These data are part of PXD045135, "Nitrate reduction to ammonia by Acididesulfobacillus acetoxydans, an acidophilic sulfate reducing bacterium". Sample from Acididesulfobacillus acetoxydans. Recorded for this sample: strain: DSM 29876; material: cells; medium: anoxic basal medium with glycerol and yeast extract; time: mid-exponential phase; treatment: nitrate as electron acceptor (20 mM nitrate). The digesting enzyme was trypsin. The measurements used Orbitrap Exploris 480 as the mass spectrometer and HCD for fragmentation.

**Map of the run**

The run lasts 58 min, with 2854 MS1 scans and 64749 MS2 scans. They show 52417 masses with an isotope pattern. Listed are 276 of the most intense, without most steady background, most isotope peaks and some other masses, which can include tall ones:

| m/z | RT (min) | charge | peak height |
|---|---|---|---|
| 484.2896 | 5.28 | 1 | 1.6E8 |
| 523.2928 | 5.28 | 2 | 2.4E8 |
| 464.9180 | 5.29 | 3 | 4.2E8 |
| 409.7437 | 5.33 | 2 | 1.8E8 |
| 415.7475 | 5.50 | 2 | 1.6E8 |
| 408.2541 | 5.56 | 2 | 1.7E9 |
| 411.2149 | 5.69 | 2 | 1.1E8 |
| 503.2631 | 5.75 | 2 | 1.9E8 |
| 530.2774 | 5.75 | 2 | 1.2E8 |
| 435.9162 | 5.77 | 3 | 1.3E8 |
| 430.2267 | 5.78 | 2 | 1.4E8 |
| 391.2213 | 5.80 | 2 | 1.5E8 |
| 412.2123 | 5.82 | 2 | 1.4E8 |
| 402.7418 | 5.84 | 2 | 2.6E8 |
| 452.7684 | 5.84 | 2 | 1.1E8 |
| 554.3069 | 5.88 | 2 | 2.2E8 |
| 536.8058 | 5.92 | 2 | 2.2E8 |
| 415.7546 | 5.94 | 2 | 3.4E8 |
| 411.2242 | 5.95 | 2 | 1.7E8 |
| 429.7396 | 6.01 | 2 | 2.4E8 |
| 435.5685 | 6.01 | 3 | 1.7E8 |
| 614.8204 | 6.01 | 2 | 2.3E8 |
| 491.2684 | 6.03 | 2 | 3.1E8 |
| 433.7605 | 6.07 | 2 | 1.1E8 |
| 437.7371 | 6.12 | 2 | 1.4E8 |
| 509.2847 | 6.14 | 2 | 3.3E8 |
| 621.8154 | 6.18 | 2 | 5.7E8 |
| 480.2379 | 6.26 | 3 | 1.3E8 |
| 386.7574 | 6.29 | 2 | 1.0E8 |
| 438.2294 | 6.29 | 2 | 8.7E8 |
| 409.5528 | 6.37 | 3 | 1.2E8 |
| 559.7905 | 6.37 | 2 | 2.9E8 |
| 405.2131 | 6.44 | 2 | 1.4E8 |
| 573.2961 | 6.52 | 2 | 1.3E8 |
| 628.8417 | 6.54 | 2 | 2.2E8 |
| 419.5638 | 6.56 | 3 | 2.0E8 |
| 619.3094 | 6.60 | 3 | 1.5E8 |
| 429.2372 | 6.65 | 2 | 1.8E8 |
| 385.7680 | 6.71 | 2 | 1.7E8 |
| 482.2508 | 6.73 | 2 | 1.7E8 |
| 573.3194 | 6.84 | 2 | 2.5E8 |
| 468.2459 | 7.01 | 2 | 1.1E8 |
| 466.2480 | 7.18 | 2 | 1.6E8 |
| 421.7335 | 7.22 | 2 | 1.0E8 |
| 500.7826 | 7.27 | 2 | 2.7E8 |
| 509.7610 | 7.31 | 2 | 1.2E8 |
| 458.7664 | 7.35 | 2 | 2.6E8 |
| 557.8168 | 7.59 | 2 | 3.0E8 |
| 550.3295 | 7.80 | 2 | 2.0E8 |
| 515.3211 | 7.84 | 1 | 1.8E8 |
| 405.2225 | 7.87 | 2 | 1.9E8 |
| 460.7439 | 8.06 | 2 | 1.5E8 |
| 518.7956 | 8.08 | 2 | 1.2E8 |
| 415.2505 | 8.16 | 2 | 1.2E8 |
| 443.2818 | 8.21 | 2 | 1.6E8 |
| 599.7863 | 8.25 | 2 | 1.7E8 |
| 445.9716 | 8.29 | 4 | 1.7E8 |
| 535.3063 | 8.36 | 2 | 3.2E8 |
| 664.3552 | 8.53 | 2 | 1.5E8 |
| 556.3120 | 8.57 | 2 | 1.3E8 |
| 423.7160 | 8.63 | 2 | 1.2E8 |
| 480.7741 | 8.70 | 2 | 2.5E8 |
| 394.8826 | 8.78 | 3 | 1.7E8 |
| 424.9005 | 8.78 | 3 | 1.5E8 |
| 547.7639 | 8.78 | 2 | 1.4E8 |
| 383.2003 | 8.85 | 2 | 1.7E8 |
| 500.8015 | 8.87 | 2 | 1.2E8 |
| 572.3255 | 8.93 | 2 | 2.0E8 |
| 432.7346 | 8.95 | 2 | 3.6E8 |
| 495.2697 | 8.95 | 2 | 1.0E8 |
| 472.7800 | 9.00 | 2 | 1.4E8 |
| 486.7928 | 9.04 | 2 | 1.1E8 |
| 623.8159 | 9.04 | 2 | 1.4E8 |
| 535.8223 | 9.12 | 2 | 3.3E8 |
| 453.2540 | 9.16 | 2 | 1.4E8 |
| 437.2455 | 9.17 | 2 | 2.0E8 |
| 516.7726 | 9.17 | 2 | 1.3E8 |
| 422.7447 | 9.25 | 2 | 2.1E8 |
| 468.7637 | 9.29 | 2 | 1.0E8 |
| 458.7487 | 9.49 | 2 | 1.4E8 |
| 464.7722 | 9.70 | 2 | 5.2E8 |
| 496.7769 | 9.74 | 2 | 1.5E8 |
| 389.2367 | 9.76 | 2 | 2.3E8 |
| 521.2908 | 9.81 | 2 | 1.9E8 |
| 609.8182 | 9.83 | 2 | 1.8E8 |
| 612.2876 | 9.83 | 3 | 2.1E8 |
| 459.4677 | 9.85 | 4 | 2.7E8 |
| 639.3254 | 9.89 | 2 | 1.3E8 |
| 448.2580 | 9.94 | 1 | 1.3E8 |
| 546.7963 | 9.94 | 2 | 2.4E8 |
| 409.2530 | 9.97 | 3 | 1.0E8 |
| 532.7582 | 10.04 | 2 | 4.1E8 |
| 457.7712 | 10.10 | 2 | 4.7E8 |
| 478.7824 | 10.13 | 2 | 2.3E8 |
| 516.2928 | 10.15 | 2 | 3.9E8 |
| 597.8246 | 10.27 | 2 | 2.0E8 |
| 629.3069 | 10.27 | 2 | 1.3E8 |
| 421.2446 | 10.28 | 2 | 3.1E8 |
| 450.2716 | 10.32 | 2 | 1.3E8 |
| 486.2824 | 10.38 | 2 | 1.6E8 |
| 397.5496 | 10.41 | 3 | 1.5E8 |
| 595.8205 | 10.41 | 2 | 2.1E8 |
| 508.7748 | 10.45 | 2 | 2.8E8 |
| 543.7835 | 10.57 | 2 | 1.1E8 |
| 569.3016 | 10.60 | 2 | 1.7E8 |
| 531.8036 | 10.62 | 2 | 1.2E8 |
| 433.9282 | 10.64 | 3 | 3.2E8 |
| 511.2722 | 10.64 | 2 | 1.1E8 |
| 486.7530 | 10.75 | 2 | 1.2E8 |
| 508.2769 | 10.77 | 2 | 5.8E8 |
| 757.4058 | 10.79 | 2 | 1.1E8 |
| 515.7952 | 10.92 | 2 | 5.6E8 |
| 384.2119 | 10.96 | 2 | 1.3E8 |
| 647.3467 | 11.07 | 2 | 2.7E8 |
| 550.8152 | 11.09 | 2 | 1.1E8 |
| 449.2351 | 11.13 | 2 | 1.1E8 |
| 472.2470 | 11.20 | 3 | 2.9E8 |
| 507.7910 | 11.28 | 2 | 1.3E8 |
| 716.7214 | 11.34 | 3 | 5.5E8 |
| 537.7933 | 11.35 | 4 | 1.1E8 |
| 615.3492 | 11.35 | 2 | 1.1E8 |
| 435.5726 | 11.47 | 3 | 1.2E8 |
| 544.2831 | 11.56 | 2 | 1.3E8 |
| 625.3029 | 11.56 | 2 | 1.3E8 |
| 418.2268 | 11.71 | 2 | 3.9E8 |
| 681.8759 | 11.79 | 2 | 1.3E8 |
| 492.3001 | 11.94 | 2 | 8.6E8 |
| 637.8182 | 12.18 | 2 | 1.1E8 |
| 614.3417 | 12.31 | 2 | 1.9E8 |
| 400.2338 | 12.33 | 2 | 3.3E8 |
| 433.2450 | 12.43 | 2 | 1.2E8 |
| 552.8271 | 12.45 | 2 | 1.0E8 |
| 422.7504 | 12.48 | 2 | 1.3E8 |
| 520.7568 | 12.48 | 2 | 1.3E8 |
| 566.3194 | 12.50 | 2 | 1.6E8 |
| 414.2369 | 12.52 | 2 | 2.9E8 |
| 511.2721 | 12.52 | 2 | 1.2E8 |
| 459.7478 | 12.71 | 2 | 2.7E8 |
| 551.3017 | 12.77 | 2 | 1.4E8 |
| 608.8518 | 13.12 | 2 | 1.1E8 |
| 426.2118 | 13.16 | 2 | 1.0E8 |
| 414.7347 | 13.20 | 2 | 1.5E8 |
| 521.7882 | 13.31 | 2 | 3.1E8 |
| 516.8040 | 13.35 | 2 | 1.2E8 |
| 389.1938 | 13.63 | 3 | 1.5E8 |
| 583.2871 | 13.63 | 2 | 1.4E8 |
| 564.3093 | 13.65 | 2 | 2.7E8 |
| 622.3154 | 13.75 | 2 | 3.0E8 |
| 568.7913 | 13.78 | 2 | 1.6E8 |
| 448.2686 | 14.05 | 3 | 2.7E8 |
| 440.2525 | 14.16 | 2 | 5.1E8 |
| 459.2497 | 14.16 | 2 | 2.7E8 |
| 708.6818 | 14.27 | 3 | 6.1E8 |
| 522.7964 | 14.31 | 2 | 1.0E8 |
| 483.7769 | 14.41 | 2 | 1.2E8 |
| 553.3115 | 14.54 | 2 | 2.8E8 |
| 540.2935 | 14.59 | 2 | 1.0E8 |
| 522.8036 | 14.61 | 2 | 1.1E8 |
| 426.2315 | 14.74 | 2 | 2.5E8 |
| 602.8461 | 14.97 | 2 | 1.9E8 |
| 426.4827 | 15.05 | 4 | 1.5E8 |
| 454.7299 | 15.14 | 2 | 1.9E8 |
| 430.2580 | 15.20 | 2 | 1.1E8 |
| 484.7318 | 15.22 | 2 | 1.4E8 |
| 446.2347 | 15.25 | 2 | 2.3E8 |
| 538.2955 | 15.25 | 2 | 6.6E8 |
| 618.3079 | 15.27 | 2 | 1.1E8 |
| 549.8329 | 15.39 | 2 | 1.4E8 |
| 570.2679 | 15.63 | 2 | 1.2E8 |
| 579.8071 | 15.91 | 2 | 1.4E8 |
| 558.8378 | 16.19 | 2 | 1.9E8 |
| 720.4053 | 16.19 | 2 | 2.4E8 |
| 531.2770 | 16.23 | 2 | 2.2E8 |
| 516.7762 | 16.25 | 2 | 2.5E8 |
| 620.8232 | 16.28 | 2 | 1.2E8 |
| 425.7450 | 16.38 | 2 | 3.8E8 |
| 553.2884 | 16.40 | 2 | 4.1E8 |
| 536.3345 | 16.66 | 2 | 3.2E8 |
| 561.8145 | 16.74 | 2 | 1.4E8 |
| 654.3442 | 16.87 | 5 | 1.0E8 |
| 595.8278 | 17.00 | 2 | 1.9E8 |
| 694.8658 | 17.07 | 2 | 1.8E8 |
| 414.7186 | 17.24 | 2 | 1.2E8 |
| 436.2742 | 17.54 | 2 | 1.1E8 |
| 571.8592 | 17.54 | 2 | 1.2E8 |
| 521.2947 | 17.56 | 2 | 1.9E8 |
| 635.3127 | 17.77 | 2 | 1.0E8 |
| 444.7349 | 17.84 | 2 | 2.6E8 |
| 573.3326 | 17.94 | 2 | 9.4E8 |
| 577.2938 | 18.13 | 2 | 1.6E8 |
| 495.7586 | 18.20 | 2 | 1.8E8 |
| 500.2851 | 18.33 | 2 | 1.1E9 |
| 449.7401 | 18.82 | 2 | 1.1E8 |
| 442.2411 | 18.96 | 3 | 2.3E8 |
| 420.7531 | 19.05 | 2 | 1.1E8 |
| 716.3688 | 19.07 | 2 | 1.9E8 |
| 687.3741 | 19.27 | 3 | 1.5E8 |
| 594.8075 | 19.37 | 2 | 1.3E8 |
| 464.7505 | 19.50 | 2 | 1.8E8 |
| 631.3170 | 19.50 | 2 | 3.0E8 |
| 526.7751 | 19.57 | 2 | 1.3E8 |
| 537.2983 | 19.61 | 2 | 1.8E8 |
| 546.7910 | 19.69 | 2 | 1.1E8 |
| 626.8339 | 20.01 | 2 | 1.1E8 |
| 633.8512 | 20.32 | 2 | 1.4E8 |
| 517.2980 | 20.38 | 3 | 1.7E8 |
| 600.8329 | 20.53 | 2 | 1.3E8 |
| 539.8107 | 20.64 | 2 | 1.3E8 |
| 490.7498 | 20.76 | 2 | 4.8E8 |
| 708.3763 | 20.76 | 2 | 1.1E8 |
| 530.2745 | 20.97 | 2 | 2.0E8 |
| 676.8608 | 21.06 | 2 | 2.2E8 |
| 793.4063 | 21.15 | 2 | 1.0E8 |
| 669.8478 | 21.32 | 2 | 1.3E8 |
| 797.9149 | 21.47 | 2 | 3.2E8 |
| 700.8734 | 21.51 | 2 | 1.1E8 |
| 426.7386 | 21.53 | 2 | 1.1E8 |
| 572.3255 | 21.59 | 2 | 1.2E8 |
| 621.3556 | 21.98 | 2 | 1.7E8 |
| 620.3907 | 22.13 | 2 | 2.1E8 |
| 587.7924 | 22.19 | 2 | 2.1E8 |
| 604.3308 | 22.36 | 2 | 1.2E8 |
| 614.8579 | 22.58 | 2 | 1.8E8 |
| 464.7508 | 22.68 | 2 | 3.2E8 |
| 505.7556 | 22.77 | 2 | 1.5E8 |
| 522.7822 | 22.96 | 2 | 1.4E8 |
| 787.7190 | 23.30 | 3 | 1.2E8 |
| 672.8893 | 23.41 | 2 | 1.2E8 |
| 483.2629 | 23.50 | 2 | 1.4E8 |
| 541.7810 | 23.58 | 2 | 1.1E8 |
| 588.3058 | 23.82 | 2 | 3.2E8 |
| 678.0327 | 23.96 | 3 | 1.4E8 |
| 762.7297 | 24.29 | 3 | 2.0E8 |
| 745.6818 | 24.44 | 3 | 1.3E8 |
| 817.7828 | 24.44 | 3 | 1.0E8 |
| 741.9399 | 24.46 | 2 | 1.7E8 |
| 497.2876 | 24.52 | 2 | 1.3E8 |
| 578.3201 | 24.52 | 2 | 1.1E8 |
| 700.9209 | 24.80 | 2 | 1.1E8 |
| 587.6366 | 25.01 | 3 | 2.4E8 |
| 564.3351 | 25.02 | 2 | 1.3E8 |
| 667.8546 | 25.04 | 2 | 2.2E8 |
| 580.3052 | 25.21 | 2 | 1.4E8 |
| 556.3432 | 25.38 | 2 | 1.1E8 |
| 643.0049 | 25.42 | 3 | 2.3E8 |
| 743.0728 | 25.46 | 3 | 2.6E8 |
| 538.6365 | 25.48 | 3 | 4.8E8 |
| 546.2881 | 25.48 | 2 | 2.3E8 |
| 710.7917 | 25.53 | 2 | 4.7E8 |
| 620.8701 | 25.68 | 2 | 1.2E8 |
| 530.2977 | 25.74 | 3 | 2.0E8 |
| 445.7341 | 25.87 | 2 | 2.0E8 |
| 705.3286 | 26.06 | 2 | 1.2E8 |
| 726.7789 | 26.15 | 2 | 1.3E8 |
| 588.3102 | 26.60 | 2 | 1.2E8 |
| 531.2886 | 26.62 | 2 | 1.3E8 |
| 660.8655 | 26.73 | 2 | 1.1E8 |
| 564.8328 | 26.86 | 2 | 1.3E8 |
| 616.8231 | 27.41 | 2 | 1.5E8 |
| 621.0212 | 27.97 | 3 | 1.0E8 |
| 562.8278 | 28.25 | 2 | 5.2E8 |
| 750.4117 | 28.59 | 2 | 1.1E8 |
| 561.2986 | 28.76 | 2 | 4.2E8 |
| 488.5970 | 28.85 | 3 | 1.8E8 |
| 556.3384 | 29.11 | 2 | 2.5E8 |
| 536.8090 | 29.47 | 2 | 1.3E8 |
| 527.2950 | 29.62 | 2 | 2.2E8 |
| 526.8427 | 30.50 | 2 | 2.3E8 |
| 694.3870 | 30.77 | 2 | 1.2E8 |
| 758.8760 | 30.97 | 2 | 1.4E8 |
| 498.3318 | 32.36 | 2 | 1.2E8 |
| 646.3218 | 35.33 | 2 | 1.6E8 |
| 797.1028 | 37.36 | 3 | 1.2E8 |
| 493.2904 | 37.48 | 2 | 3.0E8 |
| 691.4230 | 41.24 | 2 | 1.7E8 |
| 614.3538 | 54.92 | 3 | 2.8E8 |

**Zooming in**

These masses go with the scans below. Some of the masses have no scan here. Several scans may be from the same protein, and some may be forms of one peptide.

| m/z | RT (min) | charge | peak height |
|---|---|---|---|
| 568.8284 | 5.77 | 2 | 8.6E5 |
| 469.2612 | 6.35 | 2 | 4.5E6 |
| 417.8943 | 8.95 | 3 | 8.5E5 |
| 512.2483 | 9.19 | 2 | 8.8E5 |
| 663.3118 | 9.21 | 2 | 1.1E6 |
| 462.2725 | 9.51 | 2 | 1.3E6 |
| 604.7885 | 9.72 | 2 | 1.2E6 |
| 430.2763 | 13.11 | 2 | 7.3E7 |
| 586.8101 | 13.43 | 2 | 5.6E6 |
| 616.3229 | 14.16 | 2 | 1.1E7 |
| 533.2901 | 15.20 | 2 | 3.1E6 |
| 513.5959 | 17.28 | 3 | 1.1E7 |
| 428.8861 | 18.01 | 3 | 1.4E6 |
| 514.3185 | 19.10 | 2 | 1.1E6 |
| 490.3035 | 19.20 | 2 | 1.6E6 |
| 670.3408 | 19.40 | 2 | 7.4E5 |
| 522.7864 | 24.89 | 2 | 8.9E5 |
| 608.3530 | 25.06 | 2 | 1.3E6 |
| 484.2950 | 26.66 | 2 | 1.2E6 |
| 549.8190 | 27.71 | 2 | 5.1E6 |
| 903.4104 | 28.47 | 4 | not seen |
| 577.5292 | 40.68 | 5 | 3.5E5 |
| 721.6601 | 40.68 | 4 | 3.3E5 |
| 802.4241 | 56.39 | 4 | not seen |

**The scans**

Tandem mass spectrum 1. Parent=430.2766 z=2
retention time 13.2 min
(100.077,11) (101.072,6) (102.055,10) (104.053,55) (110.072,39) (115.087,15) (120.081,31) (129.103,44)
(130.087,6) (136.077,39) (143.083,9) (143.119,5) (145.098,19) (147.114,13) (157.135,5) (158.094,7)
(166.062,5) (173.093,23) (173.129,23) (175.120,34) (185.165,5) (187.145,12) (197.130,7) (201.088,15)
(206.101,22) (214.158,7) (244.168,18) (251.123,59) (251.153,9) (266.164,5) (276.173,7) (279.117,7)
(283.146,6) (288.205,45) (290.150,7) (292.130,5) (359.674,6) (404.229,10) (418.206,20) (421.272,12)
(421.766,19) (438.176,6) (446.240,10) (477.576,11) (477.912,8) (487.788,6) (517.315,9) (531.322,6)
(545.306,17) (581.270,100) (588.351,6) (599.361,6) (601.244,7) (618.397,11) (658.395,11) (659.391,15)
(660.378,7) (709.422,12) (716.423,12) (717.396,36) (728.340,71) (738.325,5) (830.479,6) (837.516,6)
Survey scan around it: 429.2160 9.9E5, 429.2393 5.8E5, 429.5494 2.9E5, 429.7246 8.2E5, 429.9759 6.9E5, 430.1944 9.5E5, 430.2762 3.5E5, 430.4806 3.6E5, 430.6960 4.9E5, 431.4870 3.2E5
Candidates, best first: none found

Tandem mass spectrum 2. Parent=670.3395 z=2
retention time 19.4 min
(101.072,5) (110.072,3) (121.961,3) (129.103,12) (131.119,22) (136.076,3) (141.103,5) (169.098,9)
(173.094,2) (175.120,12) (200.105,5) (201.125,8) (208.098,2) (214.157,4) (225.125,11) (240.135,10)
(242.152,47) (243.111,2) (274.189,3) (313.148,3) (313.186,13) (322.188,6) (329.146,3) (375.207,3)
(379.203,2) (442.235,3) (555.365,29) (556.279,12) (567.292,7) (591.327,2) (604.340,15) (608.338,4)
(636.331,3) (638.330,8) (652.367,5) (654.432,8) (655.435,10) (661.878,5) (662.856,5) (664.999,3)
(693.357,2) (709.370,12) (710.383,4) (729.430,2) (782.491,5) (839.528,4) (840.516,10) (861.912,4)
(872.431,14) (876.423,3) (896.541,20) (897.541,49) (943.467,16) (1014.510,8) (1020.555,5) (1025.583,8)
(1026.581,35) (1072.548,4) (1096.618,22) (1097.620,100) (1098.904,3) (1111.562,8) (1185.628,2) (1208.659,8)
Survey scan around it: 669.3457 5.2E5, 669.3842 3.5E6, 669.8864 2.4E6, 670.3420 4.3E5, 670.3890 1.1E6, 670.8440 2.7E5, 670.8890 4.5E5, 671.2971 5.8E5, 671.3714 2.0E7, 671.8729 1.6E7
Candidates, best first:
1. EVPAAYAASAAYR: firm
Peak identities: imm. Y (136.08), y1 (175.12), a2 (201.13), b4-H2O (379.20), y11²⁺ (556.28), y5 (567.29), y6 (638.33), y7 (709.37), y8 (872.43), y9 (943.47), y10 (1014.51), y11 (1111.56)
Likely interfering peptide: IQAEGGQVPALVR/2 at m/z 669.38, with b2 (242.15), y2 (274.19), b3 (313.19), b4 (442.24), y5 (555.37), y6 (654.43), y7 (782.49), y9 (896.54), y10 (1025.58), y11 (1096.62)

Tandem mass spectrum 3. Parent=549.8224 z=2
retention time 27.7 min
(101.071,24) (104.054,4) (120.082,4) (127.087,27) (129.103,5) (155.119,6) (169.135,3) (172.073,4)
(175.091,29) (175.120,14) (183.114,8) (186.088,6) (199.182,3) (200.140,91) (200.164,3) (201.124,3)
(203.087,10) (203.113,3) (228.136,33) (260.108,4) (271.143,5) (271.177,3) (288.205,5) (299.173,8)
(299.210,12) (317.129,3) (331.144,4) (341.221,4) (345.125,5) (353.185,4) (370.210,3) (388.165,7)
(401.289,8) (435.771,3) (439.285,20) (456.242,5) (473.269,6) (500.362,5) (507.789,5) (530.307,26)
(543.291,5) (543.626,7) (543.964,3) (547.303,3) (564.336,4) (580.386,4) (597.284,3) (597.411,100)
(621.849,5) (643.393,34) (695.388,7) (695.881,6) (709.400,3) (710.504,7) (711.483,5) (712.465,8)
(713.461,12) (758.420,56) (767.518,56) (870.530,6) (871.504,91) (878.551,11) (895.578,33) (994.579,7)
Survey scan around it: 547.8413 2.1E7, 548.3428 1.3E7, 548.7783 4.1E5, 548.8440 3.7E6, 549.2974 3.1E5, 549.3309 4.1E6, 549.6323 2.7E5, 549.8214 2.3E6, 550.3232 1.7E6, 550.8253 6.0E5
Candidates, best first:
1. NIIDLGLNAR: firm
Peak identities: y1 (175.12), a2 (200.14), b2 (228.14), internal LNA (299.17), b3 (341.22), y5 (530.31), y6 (643.39), y7 (758.42), y8 (871.50)
Likely interfering peptide: AMQGLPVIIR/2 at m/z 549.33, with b2 (203.09), y2 (288.21), b3 (331.14), b4 (388.17), y3 (401.29), y4 (500.36), y5 (597.41), y7 (767.52), y8 (895.58)

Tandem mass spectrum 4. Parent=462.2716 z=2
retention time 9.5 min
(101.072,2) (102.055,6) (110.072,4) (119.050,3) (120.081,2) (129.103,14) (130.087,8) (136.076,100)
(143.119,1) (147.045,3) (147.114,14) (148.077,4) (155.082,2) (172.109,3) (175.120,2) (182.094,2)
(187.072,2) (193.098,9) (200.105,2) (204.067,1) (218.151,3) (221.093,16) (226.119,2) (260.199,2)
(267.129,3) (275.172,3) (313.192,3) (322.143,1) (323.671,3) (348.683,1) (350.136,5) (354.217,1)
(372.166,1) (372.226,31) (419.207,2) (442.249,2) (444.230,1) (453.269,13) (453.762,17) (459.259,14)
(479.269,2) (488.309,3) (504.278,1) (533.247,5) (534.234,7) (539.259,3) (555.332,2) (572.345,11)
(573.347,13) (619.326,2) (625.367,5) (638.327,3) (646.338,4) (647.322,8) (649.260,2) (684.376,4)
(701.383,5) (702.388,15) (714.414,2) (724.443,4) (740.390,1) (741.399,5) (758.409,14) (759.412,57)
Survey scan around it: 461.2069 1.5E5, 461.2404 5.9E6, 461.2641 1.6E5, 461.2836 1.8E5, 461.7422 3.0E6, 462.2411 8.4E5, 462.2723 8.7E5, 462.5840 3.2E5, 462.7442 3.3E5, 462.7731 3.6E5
Candidates, best first:
1. QAVHDLIK: firm
Peak identities: a1 (101.07), imm. H (110.07), y1-H2O (129.10), y1-NH3 (130.09), y1 (147.11), a2 (172.11), b2-H2O (182.09), b2 (200.11), y2 (260.20), b5-H2O²⁺ (267.13), y5²⁺ (313.19), b6-H2O²⁺ (323.67), y6-NH3²⁺ (354.22), b4-NH3 (419.21), precursor-H2O²⁺ (453.27), precursor-NH3²⁺ (453.76), y4 (488.31), b5-H2O (533.25), b5-NH3 (534.23), y5 (625.37), b6-H2O (646.34), b6-NH3 (647.32), y6 (724.44), b7-H2O (759.41)
Likely interfering peptide: YGELSPGAK/2 at m/z 461.24, with y2 (218.15), b2 (221.09), y3 (275.17), b3 (350.14), y4 (372.23), y5 (459.26), y6 (572.35), y7 (701.38), y8 (758.41)

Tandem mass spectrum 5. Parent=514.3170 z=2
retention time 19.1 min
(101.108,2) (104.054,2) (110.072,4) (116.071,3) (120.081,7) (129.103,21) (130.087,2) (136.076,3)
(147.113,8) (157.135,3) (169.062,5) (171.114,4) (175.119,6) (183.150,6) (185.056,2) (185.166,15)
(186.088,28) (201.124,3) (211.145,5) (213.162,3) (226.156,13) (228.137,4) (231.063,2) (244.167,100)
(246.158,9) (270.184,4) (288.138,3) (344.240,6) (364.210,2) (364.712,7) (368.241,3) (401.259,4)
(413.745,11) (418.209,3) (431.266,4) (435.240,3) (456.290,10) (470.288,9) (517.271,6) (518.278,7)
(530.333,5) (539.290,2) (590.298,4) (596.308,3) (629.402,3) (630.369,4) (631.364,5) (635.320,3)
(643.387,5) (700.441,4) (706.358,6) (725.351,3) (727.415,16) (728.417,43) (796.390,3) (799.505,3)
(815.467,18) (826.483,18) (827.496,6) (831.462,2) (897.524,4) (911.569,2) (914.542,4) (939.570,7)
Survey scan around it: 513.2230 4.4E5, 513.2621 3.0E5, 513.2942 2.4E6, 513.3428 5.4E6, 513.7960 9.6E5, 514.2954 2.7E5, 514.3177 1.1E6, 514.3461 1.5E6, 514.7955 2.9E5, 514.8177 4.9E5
Candidates, best first:
1. IVDAVVGNLK: good
Peak identities: imm. K (101.11), y1-H2O (129.10), y1-NH3 (130.09), y1 (147.11), a2 (185.17), b2 (213.16), y4 (431.27), y5 (530.33), y6 (629.40), y7 (700.44), y8 (815.47), y9 (914.54)

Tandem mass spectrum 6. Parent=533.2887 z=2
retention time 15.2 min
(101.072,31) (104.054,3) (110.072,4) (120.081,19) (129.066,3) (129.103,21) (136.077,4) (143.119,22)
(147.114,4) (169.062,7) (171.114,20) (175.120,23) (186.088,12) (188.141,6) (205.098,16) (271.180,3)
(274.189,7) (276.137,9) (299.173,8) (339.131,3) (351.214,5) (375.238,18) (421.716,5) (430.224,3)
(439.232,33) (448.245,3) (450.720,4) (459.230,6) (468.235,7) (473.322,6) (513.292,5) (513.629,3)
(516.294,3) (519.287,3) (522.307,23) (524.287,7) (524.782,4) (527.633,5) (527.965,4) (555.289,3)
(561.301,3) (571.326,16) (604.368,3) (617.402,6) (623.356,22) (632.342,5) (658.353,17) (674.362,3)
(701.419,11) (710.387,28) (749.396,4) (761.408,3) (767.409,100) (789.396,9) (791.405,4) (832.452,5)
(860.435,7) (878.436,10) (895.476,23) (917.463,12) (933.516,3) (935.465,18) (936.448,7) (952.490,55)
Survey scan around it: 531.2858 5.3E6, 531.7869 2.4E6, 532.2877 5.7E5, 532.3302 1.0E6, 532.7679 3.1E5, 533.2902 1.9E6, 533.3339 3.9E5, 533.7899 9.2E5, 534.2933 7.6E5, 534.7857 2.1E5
Candidates, best first:
1. LGQGSTFTVR: firm
Peak identities: imm. Q (101.07), imm. F (120.08), a2 (143.12), b2 (171.11), y1 (175.12), internal GQ (186.09), a3 (271.18), y2 (274.19), b3 (299.17), y3 (375.24), y8-H2O²⁺ (439.23), y9-NH3²⁺ (468.24), y4 (522.31), precursor-H2O²⁺ (524.29), precursor-NH3²⁺ (524.78), y5 (623.36), y6 (710.39), y7-H2O (749.40), y7 (767.41), y8-NH3 (878.44), y8 (895.48), y9-NH3 (935.47), y9 (952.49)

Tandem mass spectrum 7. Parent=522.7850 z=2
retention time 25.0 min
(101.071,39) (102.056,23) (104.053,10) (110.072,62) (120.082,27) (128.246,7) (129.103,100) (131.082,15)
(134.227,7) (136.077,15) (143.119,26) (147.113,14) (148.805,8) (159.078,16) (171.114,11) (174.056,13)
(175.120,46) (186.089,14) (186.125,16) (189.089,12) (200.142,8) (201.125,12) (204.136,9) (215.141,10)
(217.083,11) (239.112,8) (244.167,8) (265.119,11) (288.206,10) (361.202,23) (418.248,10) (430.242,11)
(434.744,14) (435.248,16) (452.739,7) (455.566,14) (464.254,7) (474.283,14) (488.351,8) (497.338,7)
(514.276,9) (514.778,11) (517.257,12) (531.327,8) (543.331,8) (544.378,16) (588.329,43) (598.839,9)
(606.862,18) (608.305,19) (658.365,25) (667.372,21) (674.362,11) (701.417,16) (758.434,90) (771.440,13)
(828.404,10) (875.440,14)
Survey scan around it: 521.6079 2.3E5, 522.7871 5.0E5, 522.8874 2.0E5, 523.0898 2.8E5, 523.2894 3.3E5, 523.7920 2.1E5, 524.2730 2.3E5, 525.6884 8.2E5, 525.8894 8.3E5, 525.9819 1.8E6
Candidates, best first:
1. TGQGLNLWR: firm
Peak identities: imm. Q (101.07), a2 (131.08), b2 (159.08), y1 (175.12), y2 (361.20), y3 (474.28), precursor-NH3²⁺ (514.28), precursor-NH3²⁺ isotope (514.78), y4 (588.33), y5 (701.42), y6 (758.43)

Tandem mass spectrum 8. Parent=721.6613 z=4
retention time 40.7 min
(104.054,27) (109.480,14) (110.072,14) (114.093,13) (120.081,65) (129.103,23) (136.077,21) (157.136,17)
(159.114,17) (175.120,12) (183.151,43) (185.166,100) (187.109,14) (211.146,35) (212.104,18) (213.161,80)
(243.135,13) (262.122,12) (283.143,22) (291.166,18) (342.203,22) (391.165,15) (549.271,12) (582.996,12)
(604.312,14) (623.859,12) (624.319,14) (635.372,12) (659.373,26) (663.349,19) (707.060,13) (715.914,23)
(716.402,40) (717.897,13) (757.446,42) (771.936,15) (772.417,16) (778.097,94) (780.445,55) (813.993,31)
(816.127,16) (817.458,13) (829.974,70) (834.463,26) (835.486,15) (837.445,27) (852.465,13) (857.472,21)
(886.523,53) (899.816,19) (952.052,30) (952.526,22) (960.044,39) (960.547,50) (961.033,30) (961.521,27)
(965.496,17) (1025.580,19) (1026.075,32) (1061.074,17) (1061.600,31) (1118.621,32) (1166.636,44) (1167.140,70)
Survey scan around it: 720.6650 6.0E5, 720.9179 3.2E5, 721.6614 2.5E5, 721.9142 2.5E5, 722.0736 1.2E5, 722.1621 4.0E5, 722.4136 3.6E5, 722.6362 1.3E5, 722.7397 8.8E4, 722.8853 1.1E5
Candidates, best first:
1. VLEPLPNAMFLVELANGHKVLAHVSGK: firm
Peak identities: imm. M (104.05), imm. H (110.07), imm. F (120.08), y1-H2O (129.10), internal PL-CO (183.15), a2 (185.17), y2-NH3 (187.11), internal PL (211.15), internal PN (212.10), b2 (213.16), internal LE (243.14), internal PNA (283.14), y3 (291.17), b3 (342.20), y12²⁺ (623.86), internal PLPNAM (624.32), y13²⁺ (659.37), y14²⁺ (715.91), y15-NH3²⁺ (771.94), y22³⁺ (778.10), y15²⁺ (780.45), b8-NH3 (817.46), y16²⁺ (829.97), b8 (834.46), y17²⁺ (886.52), y18²⁺ (960.04), y18²⁺ isotope (960.55), b9 (965.50), y19²⁺ (1025.58), y19²⁺ isotope (1026.08), y20²⁺ (1061.07), y22²⁺ (1166.64), y22²⁺ isotope (1167.14)

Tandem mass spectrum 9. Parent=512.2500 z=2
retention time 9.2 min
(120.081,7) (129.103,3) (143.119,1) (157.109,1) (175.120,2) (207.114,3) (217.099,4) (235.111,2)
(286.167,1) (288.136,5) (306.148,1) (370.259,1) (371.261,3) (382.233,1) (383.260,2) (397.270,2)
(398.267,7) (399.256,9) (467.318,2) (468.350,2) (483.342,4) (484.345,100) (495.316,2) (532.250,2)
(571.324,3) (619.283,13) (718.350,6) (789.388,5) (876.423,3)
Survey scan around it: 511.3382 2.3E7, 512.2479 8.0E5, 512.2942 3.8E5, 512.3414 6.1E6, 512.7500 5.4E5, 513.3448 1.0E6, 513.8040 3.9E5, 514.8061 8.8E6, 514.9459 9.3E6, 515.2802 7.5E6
Candidates, best first:
1. FSAVSANGDR: firm
Peak identities: imm. F (120.08), y1-H2O (157.11), y1 (175.12), a2 (207.11), b2-H2O (217.10), b2 (235.11), b3-H2O (288.14), b3 (306.15), y5 (532.25), y6 (619.28), y7 (718.35), y8 (789.39), y9 (876.42)

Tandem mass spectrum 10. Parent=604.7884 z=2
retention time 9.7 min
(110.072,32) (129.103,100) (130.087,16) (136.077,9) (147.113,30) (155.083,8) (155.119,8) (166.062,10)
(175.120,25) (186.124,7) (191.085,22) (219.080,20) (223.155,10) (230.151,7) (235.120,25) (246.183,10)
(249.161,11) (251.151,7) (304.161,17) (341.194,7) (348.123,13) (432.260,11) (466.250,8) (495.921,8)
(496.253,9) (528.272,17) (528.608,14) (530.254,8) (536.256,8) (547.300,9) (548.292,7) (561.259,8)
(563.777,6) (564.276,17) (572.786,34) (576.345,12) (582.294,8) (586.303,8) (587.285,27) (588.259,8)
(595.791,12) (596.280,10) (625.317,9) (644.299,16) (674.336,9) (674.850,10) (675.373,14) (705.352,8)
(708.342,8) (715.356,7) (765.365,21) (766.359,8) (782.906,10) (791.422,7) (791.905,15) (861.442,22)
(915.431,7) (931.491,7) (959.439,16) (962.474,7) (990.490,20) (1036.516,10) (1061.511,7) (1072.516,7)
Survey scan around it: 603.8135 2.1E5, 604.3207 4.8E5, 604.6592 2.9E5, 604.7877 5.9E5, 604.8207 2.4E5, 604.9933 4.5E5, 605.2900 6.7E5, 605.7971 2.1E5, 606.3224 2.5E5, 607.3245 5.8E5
Candidates, best first:
1. M[Oxidation]AEADKDWVK: firm
Peak identities: y1-H2O (129.10), y1-NH3 (130.09), y1 (147.11), b2-CH4SO (155.08), a2 (191.09), b2 (219.08), y2 (246.18), b3 (348.12), y3 (432.26), y4-NH3 (530.25), precursor-CH4SO²⁺ (572.79), precursor-NH3²⁺ (596.28), y5 (675.37), y7 (861.44), y8 (990.49), y9 (1061.51)

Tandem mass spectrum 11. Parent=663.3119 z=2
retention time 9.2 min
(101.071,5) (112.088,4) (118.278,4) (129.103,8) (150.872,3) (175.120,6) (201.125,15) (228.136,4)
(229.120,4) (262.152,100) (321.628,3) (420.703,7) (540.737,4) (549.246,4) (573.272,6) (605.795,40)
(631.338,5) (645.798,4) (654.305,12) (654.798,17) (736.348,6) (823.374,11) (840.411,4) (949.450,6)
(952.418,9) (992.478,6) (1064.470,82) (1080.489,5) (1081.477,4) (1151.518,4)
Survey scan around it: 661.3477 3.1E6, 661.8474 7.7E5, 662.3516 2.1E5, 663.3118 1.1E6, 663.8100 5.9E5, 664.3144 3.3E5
Candidates, best first:
1. DLQESYGRDSR: firm
Peak identities: imm. Q (101.07), imm. R-NH3 (112.09), y1 (175.12), a2 (201.13), b2 (229.12), y2 (262.15), y7²⁺ (420.70), y9-NH3²⁺ (540.74), y9²⁺ (549.25), y5-NH3 (573.27), y10²⁺ (605.80), precursor-H2O²⁺ (654.31), precursor-NH3²⁺ (654.80), y6-NH3 (736.35), y7-NH3 (823.37), y7 (840.41), b8 (949.45), y8-NH3 (952.42), b9 (1064.47), y9-NH3 (1080.49), b10 (1151.52)

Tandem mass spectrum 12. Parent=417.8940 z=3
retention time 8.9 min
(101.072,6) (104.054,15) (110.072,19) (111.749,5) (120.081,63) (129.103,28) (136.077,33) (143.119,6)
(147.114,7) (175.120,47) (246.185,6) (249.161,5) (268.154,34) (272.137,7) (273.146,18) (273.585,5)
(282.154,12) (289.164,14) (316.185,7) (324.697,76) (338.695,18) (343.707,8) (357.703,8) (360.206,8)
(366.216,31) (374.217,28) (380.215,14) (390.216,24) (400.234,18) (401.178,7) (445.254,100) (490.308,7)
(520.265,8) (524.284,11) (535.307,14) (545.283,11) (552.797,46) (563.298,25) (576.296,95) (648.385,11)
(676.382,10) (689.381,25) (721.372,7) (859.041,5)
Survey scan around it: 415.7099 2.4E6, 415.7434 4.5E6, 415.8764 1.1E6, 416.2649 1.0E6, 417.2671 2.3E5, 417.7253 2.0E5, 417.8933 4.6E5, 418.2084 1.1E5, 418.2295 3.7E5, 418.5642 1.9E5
Candidates, best first:
1. RDKYLMAQAR: firm
Peak identities: imm. Q (101.07), imm. M (104.05), imm. Y (136.08), y1 (175.12), b2 (272.14), b4-H2O²⁺ (273.15), b4²⁺ (282.15), b5²⁺ (338.70), y3 (374.22), b3 (400.23), y4 (445.25), b4-H2O (545.28), b4 (563.30), y5 (576.30), a5 (648.39), b5 (676.38), y6 (689.38)

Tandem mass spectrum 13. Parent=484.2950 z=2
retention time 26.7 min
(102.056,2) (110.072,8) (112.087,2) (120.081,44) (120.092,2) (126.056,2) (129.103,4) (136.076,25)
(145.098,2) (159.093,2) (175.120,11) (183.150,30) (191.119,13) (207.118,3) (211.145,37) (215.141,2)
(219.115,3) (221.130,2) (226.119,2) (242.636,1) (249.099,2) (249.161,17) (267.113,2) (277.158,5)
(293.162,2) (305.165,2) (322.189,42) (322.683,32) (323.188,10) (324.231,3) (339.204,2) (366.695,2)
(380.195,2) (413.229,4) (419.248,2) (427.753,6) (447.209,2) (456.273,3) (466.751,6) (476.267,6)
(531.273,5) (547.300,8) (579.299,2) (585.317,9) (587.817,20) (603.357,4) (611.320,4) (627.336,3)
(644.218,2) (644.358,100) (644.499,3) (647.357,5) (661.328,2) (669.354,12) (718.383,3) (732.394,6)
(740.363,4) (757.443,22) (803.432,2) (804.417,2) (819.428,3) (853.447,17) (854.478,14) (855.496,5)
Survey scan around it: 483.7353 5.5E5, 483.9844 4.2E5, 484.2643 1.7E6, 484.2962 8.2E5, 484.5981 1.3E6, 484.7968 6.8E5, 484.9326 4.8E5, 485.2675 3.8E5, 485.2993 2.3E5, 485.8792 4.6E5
Candidates, best first:
1. LPLPAGIMR: firm
Peak identities: imm. R-NH3 (112.09), y1 (175.12), a2 (183.15), b2 (211.15), internal PAG (226.12), y6²⁺ (322.68), b3 (324.23), internal LPAG (339.20), y3 (419.25), y8²⁺ (427.75), y4 (476.27), y5 (547.30), y6-NH3 (627.34), y6 (644.36), y7 (757.44)

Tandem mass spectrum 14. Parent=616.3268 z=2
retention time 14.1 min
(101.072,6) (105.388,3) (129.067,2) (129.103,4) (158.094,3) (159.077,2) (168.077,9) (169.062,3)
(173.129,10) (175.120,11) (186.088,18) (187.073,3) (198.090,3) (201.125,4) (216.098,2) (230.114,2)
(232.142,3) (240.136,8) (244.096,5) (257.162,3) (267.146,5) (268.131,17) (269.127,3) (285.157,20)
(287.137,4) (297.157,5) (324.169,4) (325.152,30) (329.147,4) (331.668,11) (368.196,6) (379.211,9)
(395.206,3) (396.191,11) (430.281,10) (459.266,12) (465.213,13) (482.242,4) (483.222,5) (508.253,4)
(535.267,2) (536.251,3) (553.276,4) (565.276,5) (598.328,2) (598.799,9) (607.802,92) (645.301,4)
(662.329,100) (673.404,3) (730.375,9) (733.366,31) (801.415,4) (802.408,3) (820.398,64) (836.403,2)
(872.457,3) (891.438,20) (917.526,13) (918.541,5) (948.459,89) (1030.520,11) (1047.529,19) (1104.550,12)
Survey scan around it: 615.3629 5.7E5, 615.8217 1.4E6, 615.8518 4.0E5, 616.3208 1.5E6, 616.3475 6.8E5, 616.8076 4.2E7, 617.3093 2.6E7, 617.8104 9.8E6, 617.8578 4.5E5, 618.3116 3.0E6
Candidates, best first:
1. GEGAPFGAEIKR: good
Peak identities: y1-NH3 (158.09), a2 (159.08), b2-H2O (169.06), y1 (175.12), b2 (187.07), a3 (216.10), b3 (244.10), y8²⁺ (459.27), y6 (673.40), y8 (917.53)
Likely interfering peptide: QGVGASAPGEFGR/2 at m/z 616.81, with b2 (186.09), y2 (232.14), b3 (285.16), y3 (379.21), y4 (508.25), y5 (565.28), y6 (662.33), y7 (733.37), y8 (820.40), y9 (891.44), y10 (948.46), y11 (1047.53), y12 (1104.55)

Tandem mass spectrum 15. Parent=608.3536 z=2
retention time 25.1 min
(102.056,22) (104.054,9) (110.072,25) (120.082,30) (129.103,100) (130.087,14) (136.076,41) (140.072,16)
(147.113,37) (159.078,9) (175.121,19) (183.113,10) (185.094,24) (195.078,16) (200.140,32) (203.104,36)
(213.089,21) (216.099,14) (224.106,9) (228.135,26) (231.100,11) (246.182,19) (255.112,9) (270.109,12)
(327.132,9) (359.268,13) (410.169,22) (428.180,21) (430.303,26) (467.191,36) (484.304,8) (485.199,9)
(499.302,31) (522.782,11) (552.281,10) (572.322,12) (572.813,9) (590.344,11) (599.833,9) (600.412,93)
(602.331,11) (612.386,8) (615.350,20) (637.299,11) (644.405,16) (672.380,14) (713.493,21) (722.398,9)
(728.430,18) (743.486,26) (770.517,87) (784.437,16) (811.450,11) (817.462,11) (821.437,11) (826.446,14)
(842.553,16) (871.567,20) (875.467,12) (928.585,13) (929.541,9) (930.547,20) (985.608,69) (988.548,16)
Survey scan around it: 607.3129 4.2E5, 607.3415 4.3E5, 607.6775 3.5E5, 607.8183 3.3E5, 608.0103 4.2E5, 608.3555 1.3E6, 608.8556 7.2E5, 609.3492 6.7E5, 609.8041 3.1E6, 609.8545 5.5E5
Candidates, best first:
1. ETGGTGIGLALVK: firm
Peak identities: a1 (102.06), y1-H2O (129.10), y1-NH3 (130.09), y1 (147.11), internal TG (159.08), a2 (203.10), b2-H2O (213.09), internal TGG (216.10), internal GIG (228.14), b2 (231.10), y2 (246.18), b3-H2O (270.11), b4-H2O (327.13), y3 (359.27), b5-H2O (428.18), y4 (430.30), y11-H2O²⁺ (484.30), b6-H2O (485.20), precursor-NH3²⁺ (599.83), y6 (600.41), y7 (713.49), y8 (770.52), y9 (871.57), y10 (928.59), y11 (985.61)

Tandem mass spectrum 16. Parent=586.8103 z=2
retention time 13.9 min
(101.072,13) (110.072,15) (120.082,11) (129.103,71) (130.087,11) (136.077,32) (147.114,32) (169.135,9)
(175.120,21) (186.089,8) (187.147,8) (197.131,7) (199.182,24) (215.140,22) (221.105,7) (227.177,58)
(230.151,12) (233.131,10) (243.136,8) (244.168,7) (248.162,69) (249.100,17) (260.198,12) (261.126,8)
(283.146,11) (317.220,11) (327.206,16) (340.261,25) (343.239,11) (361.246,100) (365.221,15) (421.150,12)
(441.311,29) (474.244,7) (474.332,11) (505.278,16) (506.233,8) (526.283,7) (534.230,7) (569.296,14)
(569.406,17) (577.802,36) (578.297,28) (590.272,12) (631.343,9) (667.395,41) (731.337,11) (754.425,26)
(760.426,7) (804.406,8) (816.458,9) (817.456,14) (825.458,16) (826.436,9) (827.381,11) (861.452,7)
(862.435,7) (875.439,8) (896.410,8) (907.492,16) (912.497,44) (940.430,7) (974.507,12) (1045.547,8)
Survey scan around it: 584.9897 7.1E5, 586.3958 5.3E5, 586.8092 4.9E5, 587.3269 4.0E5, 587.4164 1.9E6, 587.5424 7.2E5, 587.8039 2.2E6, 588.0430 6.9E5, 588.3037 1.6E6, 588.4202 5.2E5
Candidates, best first:
1. YPSASPALNPR: firm
Peak identities: imm. Y (136.08), y1 (175.12), a2 (233.13), b2 (261.13), y10²⁺ (505.28), b5 (506.23), precursor-H2O²⁺ (577.80), precursor-NH3²⁺ (578.30), y6 (667.40), y7 (754.43), y8 (825.46), y9 (912.50)

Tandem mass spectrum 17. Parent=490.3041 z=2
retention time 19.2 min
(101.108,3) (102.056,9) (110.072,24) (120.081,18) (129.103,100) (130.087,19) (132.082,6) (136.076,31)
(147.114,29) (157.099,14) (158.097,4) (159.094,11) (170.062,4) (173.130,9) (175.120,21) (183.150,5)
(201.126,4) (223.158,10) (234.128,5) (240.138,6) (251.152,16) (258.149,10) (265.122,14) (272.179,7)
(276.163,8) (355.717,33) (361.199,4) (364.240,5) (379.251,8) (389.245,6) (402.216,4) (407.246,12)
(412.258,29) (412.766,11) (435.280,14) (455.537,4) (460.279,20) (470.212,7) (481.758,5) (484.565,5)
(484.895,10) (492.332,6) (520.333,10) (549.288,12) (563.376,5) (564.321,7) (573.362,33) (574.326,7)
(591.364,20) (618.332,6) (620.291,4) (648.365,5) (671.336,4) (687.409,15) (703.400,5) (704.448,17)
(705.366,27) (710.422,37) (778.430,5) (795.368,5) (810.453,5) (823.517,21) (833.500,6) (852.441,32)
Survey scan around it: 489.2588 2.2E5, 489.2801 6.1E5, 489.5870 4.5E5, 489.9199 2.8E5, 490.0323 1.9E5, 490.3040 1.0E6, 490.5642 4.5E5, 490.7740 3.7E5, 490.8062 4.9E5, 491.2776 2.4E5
Candidates, best first:
1. GVLHLALEK: firm
Peak identities: imm. K (101.11), imm. E (102.06), imm. H (110.07), a2 (129.10), y1-NH3 (130.09), y1 (147.11), b2 (157.10), internal LH-CO (223.16), internal LH (251.15), y2-H2O (258.15), y6²⁺ (355.72), internal LHL (364.24), a4 (379.25), y3 (389.25), b4 (407.25), y7²⁺ (412.26), y4 (460.28), a5 (492.33), b5 (520.33), y5 (573.36), b6 (591.36), b7 (704.45), y6 (710.42), y7 (823.52), b8 (833.50)

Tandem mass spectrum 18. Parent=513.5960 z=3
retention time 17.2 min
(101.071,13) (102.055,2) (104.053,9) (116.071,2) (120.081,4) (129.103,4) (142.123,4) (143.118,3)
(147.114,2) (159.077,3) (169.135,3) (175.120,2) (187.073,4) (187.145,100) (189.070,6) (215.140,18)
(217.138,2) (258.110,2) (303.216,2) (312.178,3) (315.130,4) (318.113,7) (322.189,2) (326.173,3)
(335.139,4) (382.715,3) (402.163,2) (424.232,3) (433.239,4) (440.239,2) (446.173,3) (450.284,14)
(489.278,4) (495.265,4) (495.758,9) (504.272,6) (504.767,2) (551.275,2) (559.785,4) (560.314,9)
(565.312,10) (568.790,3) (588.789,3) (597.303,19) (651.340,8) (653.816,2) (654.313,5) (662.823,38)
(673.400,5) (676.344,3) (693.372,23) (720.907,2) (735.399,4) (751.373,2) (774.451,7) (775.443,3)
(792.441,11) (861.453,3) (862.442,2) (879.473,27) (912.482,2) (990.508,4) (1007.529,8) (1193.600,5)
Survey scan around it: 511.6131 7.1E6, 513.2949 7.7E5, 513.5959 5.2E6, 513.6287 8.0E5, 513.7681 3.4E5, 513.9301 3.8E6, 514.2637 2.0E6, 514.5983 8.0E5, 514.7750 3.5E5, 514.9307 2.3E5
Candidates, best first:
1. TIMGEQSVQDFRK: firm
Peak identities: imm. Q (101.07), imm. E (102.06), imm. M (104.05), imm. F (120.08), y1-H2O (129.10), y1 (147.11), internal GE-CO (159.08), internal GE (187.07), a2 (187.15), internal MG (189.07), b2 (215.14), internal EQ (258.11), y2 (303.22), internal GEQ (315.13), internal MGE (318.11), internal GEQS (402.16), y7²⁺ (440.24), internal MGEQ (446.17), y3 (450.28), y8-H2O²⁺ (495.27), y8-NH3²⁺ (495.76), y8²⁺ (504.27), y9-H2O²⁺ (559.79), y4 (565.31), y9²⁺ (568.79), y10-NH3²⁺ (588.79), y10²⁺ (597.30), y11-H2O²⁺ (653.82), y11-NH3²⁺ (654.31), y11²⁺ (662.82), y5-NH3 (676.34), y5 (693.37), y6 (792.44), y7-NH3 (862.44), y7 (879.47), y8-NH3 (990.51), y8 (1007.53), y10 (1193.60)

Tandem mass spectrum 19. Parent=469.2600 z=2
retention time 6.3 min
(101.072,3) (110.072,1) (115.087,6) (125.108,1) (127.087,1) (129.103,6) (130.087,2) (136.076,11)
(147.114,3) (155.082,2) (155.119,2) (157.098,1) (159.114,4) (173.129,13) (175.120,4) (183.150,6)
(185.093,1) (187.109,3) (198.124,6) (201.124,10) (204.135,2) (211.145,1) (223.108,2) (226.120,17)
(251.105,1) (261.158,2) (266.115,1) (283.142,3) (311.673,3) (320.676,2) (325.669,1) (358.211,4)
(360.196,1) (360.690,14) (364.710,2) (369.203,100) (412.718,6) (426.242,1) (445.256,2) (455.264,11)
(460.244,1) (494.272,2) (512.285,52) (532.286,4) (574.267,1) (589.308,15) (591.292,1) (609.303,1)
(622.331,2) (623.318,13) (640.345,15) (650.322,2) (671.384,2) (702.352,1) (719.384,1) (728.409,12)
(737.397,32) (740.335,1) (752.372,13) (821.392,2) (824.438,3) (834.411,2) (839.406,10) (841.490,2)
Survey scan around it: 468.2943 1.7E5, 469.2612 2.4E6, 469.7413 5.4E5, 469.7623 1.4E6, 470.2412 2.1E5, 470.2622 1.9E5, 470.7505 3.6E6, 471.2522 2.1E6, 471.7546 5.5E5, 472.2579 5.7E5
Candidates, best first:
1. LSPQGPPGGK: firm
Peak identities: imm. Q (101.07), internal GP-CO (127.09), y1-H2O (129.10), y1-NH3 (130.09), y1 (147.11), internal GP (155.08), internal SP-CO (157.10), a2 (173.13), internal SP (185.09), y2-NH3 (187.11), internal PQ-CO (198.12), b2 (201.12), y2 (204.14), internal PQ (226.12), y3 (261.16), internal PQG (283.14), y7²⁺ (320.68), y4 (358.21), y8-NH3²⁺ (360.69), y8²⁺ (369.20), y9²⁺ (412.72), b4 (426.24), y5 (455.26), y6 (512.29), y7-NH3 (623.32), y7 (640.35), y8 (737.40), y9 (824.44)

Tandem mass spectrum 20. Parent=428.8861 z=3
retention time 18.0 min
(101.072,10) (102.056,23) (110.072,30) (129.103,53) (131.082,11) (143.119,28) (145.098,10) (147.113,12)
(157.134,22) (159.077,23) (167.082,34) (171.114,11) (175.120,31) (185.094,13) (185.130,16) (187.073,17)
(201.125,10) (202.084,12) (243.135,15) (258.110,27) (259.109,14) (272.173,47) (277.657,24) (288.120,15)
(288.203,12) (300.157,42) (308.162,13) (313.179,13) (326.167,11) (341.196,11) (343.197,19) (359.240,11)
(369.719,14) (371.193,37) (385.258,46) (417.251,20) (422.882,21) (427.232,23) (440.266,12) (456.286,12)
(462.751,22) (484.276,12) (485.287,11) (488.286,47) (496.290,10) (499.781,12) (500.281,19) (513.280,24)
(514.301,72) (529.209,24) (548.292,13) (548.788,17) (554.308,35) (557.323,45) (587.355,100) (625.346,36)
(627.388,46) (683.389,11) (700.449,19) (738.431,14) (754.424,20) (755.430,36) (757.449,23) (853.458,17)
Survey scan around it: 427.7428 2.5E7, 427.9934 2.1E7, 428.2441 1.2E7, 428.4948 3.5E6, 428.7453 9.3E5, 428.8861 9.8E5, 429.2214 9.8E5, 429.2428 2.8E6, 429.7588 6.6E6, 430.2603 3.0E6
Candidates, best first:
1. QMTADIAHELR: firm
Peak identities: a1 (101.07), imm. E (102.06), imm. H (110.07), y1 (175.12), y4²⁺ (277.66), internal TAD (288.12), y2 (288.20), y5²⁺ (313.18), y6²⁺ (369.72), y3 (417.25), precursor-H2O³⁺ (422.88), y7²⁺ (427.23), y8²⁺ (462.75), y9²⁺ (513.28), b5-H2O (529.21), y4 (554.31), y5 (625.35), y6 (738.43), y7 (853.46)
Likely interfering peptide: IADALLNSGVADKVGHK/4 at m/z 427.74, with y1 (147.11), b2 (185.13), b3 (300.16), y3 (341.20), b4 (371.19), y4 (440.27), b5 (484.28), y6 (683.39), y7 (754.42)

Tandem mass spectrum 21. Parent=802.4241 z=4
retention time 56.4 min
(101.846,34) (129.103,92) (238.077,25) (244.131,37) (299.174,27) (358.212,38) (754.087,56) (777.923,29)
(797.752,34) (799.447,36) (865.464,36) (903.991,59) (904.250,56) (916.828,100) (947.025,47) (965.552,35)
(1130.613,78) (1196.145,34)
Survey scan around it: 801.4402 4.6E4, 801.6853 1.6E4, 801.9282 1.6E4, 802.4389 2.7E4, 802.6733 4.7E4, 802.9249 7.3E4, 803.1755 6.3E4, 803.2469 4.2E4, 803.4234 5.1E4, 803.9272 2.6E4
Candidates, best first: unknown

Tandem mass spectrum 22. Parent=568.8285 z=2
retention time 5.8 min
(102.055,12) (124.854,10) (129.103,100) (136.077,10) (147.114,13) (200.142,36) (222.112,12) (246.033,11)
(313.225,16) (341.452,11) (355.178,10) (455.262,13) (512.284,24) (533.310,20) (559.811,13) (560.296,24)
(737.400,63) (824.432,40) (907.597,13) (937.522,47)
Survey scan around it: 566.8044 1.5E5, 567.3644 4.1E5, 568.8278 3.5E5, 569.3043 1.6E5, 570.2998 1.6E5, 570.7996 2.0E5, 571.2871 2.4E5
Relative to scan 19, this peptide measures about 199.14 Da heavier. The peaks in common include that scan's y1, y5, y6, y8 and y9.
Candidates, best first:
1. AKLSPQGPPGGK: firm
Peak identities: y1-H2O (129.10), y1 (147.11), b2 (200.14), b3 (313.23), y5 (455.26), y6 (512.28), y11²⁺ (533.31), y8 (737.40), y9 (824.43), y10 (937.52)

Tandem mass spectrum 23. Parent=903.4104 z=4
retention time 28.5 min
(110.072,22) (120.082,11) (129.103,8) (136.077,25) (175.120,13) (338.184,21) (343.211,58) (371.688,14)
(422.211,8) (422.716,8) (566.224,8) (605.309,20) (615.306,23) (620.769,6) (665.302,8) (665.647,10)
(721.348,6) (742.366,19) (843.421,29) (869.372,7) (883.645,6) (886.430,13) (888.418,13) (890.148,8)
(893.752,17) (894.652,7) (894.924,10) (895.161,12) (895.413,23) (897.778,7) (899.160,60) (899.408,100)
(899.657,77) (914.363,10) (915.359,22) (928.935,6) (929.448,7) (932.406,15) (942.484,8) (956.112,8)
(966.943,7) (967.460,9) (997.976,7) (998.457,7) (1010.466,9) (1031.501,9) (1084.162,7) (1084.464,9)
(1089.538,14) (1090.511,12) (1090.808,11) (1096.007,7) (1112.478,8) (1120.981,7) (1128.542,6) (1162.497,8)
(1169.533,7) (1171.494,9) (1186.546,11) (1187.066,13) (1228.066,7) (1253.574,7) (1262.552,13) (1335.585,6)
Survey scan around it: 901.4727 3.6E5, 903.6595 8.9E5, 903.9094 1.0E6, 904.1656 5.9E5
Candidates, best first:
1. QTSEHYADPQTMIDHSSQNSTYFVTHFDPAR: good
Peak identities: imm. H (110.07), imm. F (120.08), imm. Y (136.08), y1 (175.12), internal VTH (338.18), y3 (343.21), y6²⁺ (371.69), y7²⁺ (422.21), y7²⁺ isotope (422.72), b5-NH3 (566.22), y5 (605.31), b11-H2O²⁺ (620.77), y6 (742.37), y7 (843.42), b15-NH3²⁺ (869.37), y23³⁺ (893.75), precursor-NH3⁴⁺ (899.16), precursor-NH3⁴⁺ isotope (899.41), precursor-NH3⁴⁺ 2nd isotope (899.66), b8-H2O (914.36), b8-NH3 (915.36), y16²⁺ (928.94), y8 (942.48), b21-NH3²⁺ (1171.49)

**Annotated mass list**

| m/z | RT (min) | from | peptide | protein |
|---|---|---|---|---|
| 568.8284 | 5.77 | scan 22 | AKLSPQGPPGGK | Conserved protein (A0A8S0W217) |
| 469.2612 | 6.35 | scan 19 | LSPQGPPGGK | Conserved protein (A0A8S0W217) |
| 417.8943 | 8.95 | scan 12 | RDKYLMAQAR | alanine--glyoxylate transaminase (A0A8S0XBC2) |
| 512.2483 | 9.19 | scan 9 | FSAVSANGDR | Conserved protein (A0A8S0W217) |
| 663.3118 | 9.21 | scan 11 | DLQESYGRDSR | scpB |
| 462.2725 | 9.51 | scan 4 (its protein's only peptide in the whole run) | QAVHDLIK | UPF0122 protein DEACI_0874 (A0A8S0Y013) (rests on one peptide) |
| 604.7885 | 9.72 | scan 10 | M[Oxidation]AEADKDWVK | Arsenite methyltransferase (A0A8S0Y0Q8) |
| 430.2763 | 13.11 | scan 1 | unknown | - |
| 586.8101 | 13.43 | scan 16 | YPSASPALNPR | histidine kinase (A0A8S0WX05) |
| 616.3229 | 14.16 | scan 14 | GEGAPFGAEIKR | Beta-Ala-Xaa dipeptidase (A0A8S0X0K9) |
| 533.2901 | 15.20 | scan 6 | LGQGSTFTVR | histidine kinase (A0A8S0WX05) |
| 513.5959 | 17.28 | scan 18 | TIMGEQSVQDFRK | Arsenite methyltransferase (A0A8S0Y0Q8) |
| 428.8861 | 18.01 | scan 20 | QMTADIAHELR | histidine kinase (A0A8S0WX05) |
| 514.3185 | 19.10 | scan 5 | IVDAVVGNLK | Conserved protein (A0A8S0W217) |
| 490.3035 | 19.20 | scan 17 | GVLHLALEK | Beta-Ala-Xaa dipeptidase (A0A8S0X0K9) |
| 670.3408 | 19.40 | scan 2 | EVPAAYAASAAYR | Competence protein A (A0A8S0W3E8) |
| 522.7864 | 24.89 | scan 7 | TGQGLNLWR | Competence protein A (A0A8S0W3E8) |
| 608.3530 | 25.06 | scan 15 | ETGGTGIGLALVK | histidine kinase (A0A8S0WX05) |
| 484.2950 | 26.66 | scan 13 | LPLPAGIMR | Competence protein A (A0A8S0W3E8) |
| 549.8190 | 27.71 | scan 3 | NIIDLGLNAR | Arsenite methyltransferase (A0A8S0Y0Q8) |
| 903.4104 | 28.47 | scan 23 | QTSEHYADPQTMIDHSSQNSTYFVTHFDPAR | Conserved protein (A0A8S0W217) |
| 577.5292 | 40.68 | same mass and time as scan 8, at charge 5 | VLEPLPNAMFLVELANGHKVLAHVSGK | infA |
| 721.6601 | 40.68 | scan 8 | VLEPLPNAMFLVELANGHKVLAHVSGK | infA |
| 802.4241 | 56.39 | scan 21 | unknown | - |

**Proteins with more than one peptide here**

- Scans 2, 7 and 13: 3 peptides of Competence protein A (DEACI_1541, A0A8S0W3E8). These scans cover residues 36-44 and 282-303 of its 461 residues.
- Scans 3, 10 and 18: 3 peptides of Arsenite methyltransferase (DEACI_2790, A0A8S0Y0Q8). These scans cover residues 76-85, 154-163 and 167-179 of its 209 residues.
- Scans 5, 9, 19, 22 and 23: 5 peptides of Conserved protein (DEACI_0900, A0A8S0W217). These scans cover residues 100-130, 150-159 and 354-375 of its 412 residues.
- Scans 6, 15, 16 and 20: 4 peptides of histidine kinase (DEACI_1294, A0A8S0WX05). These scans cover residues 143-153, 241-251, 420-432 and 448-457 of its 486 residues.
- Scans 14 and 17: 2 peptides of Beta-Ala-Xaa dipeptidase (DEACI_3320, A0A8S0X0K9). These scans cover residues 47-58 and 198-206 of its 475 residues.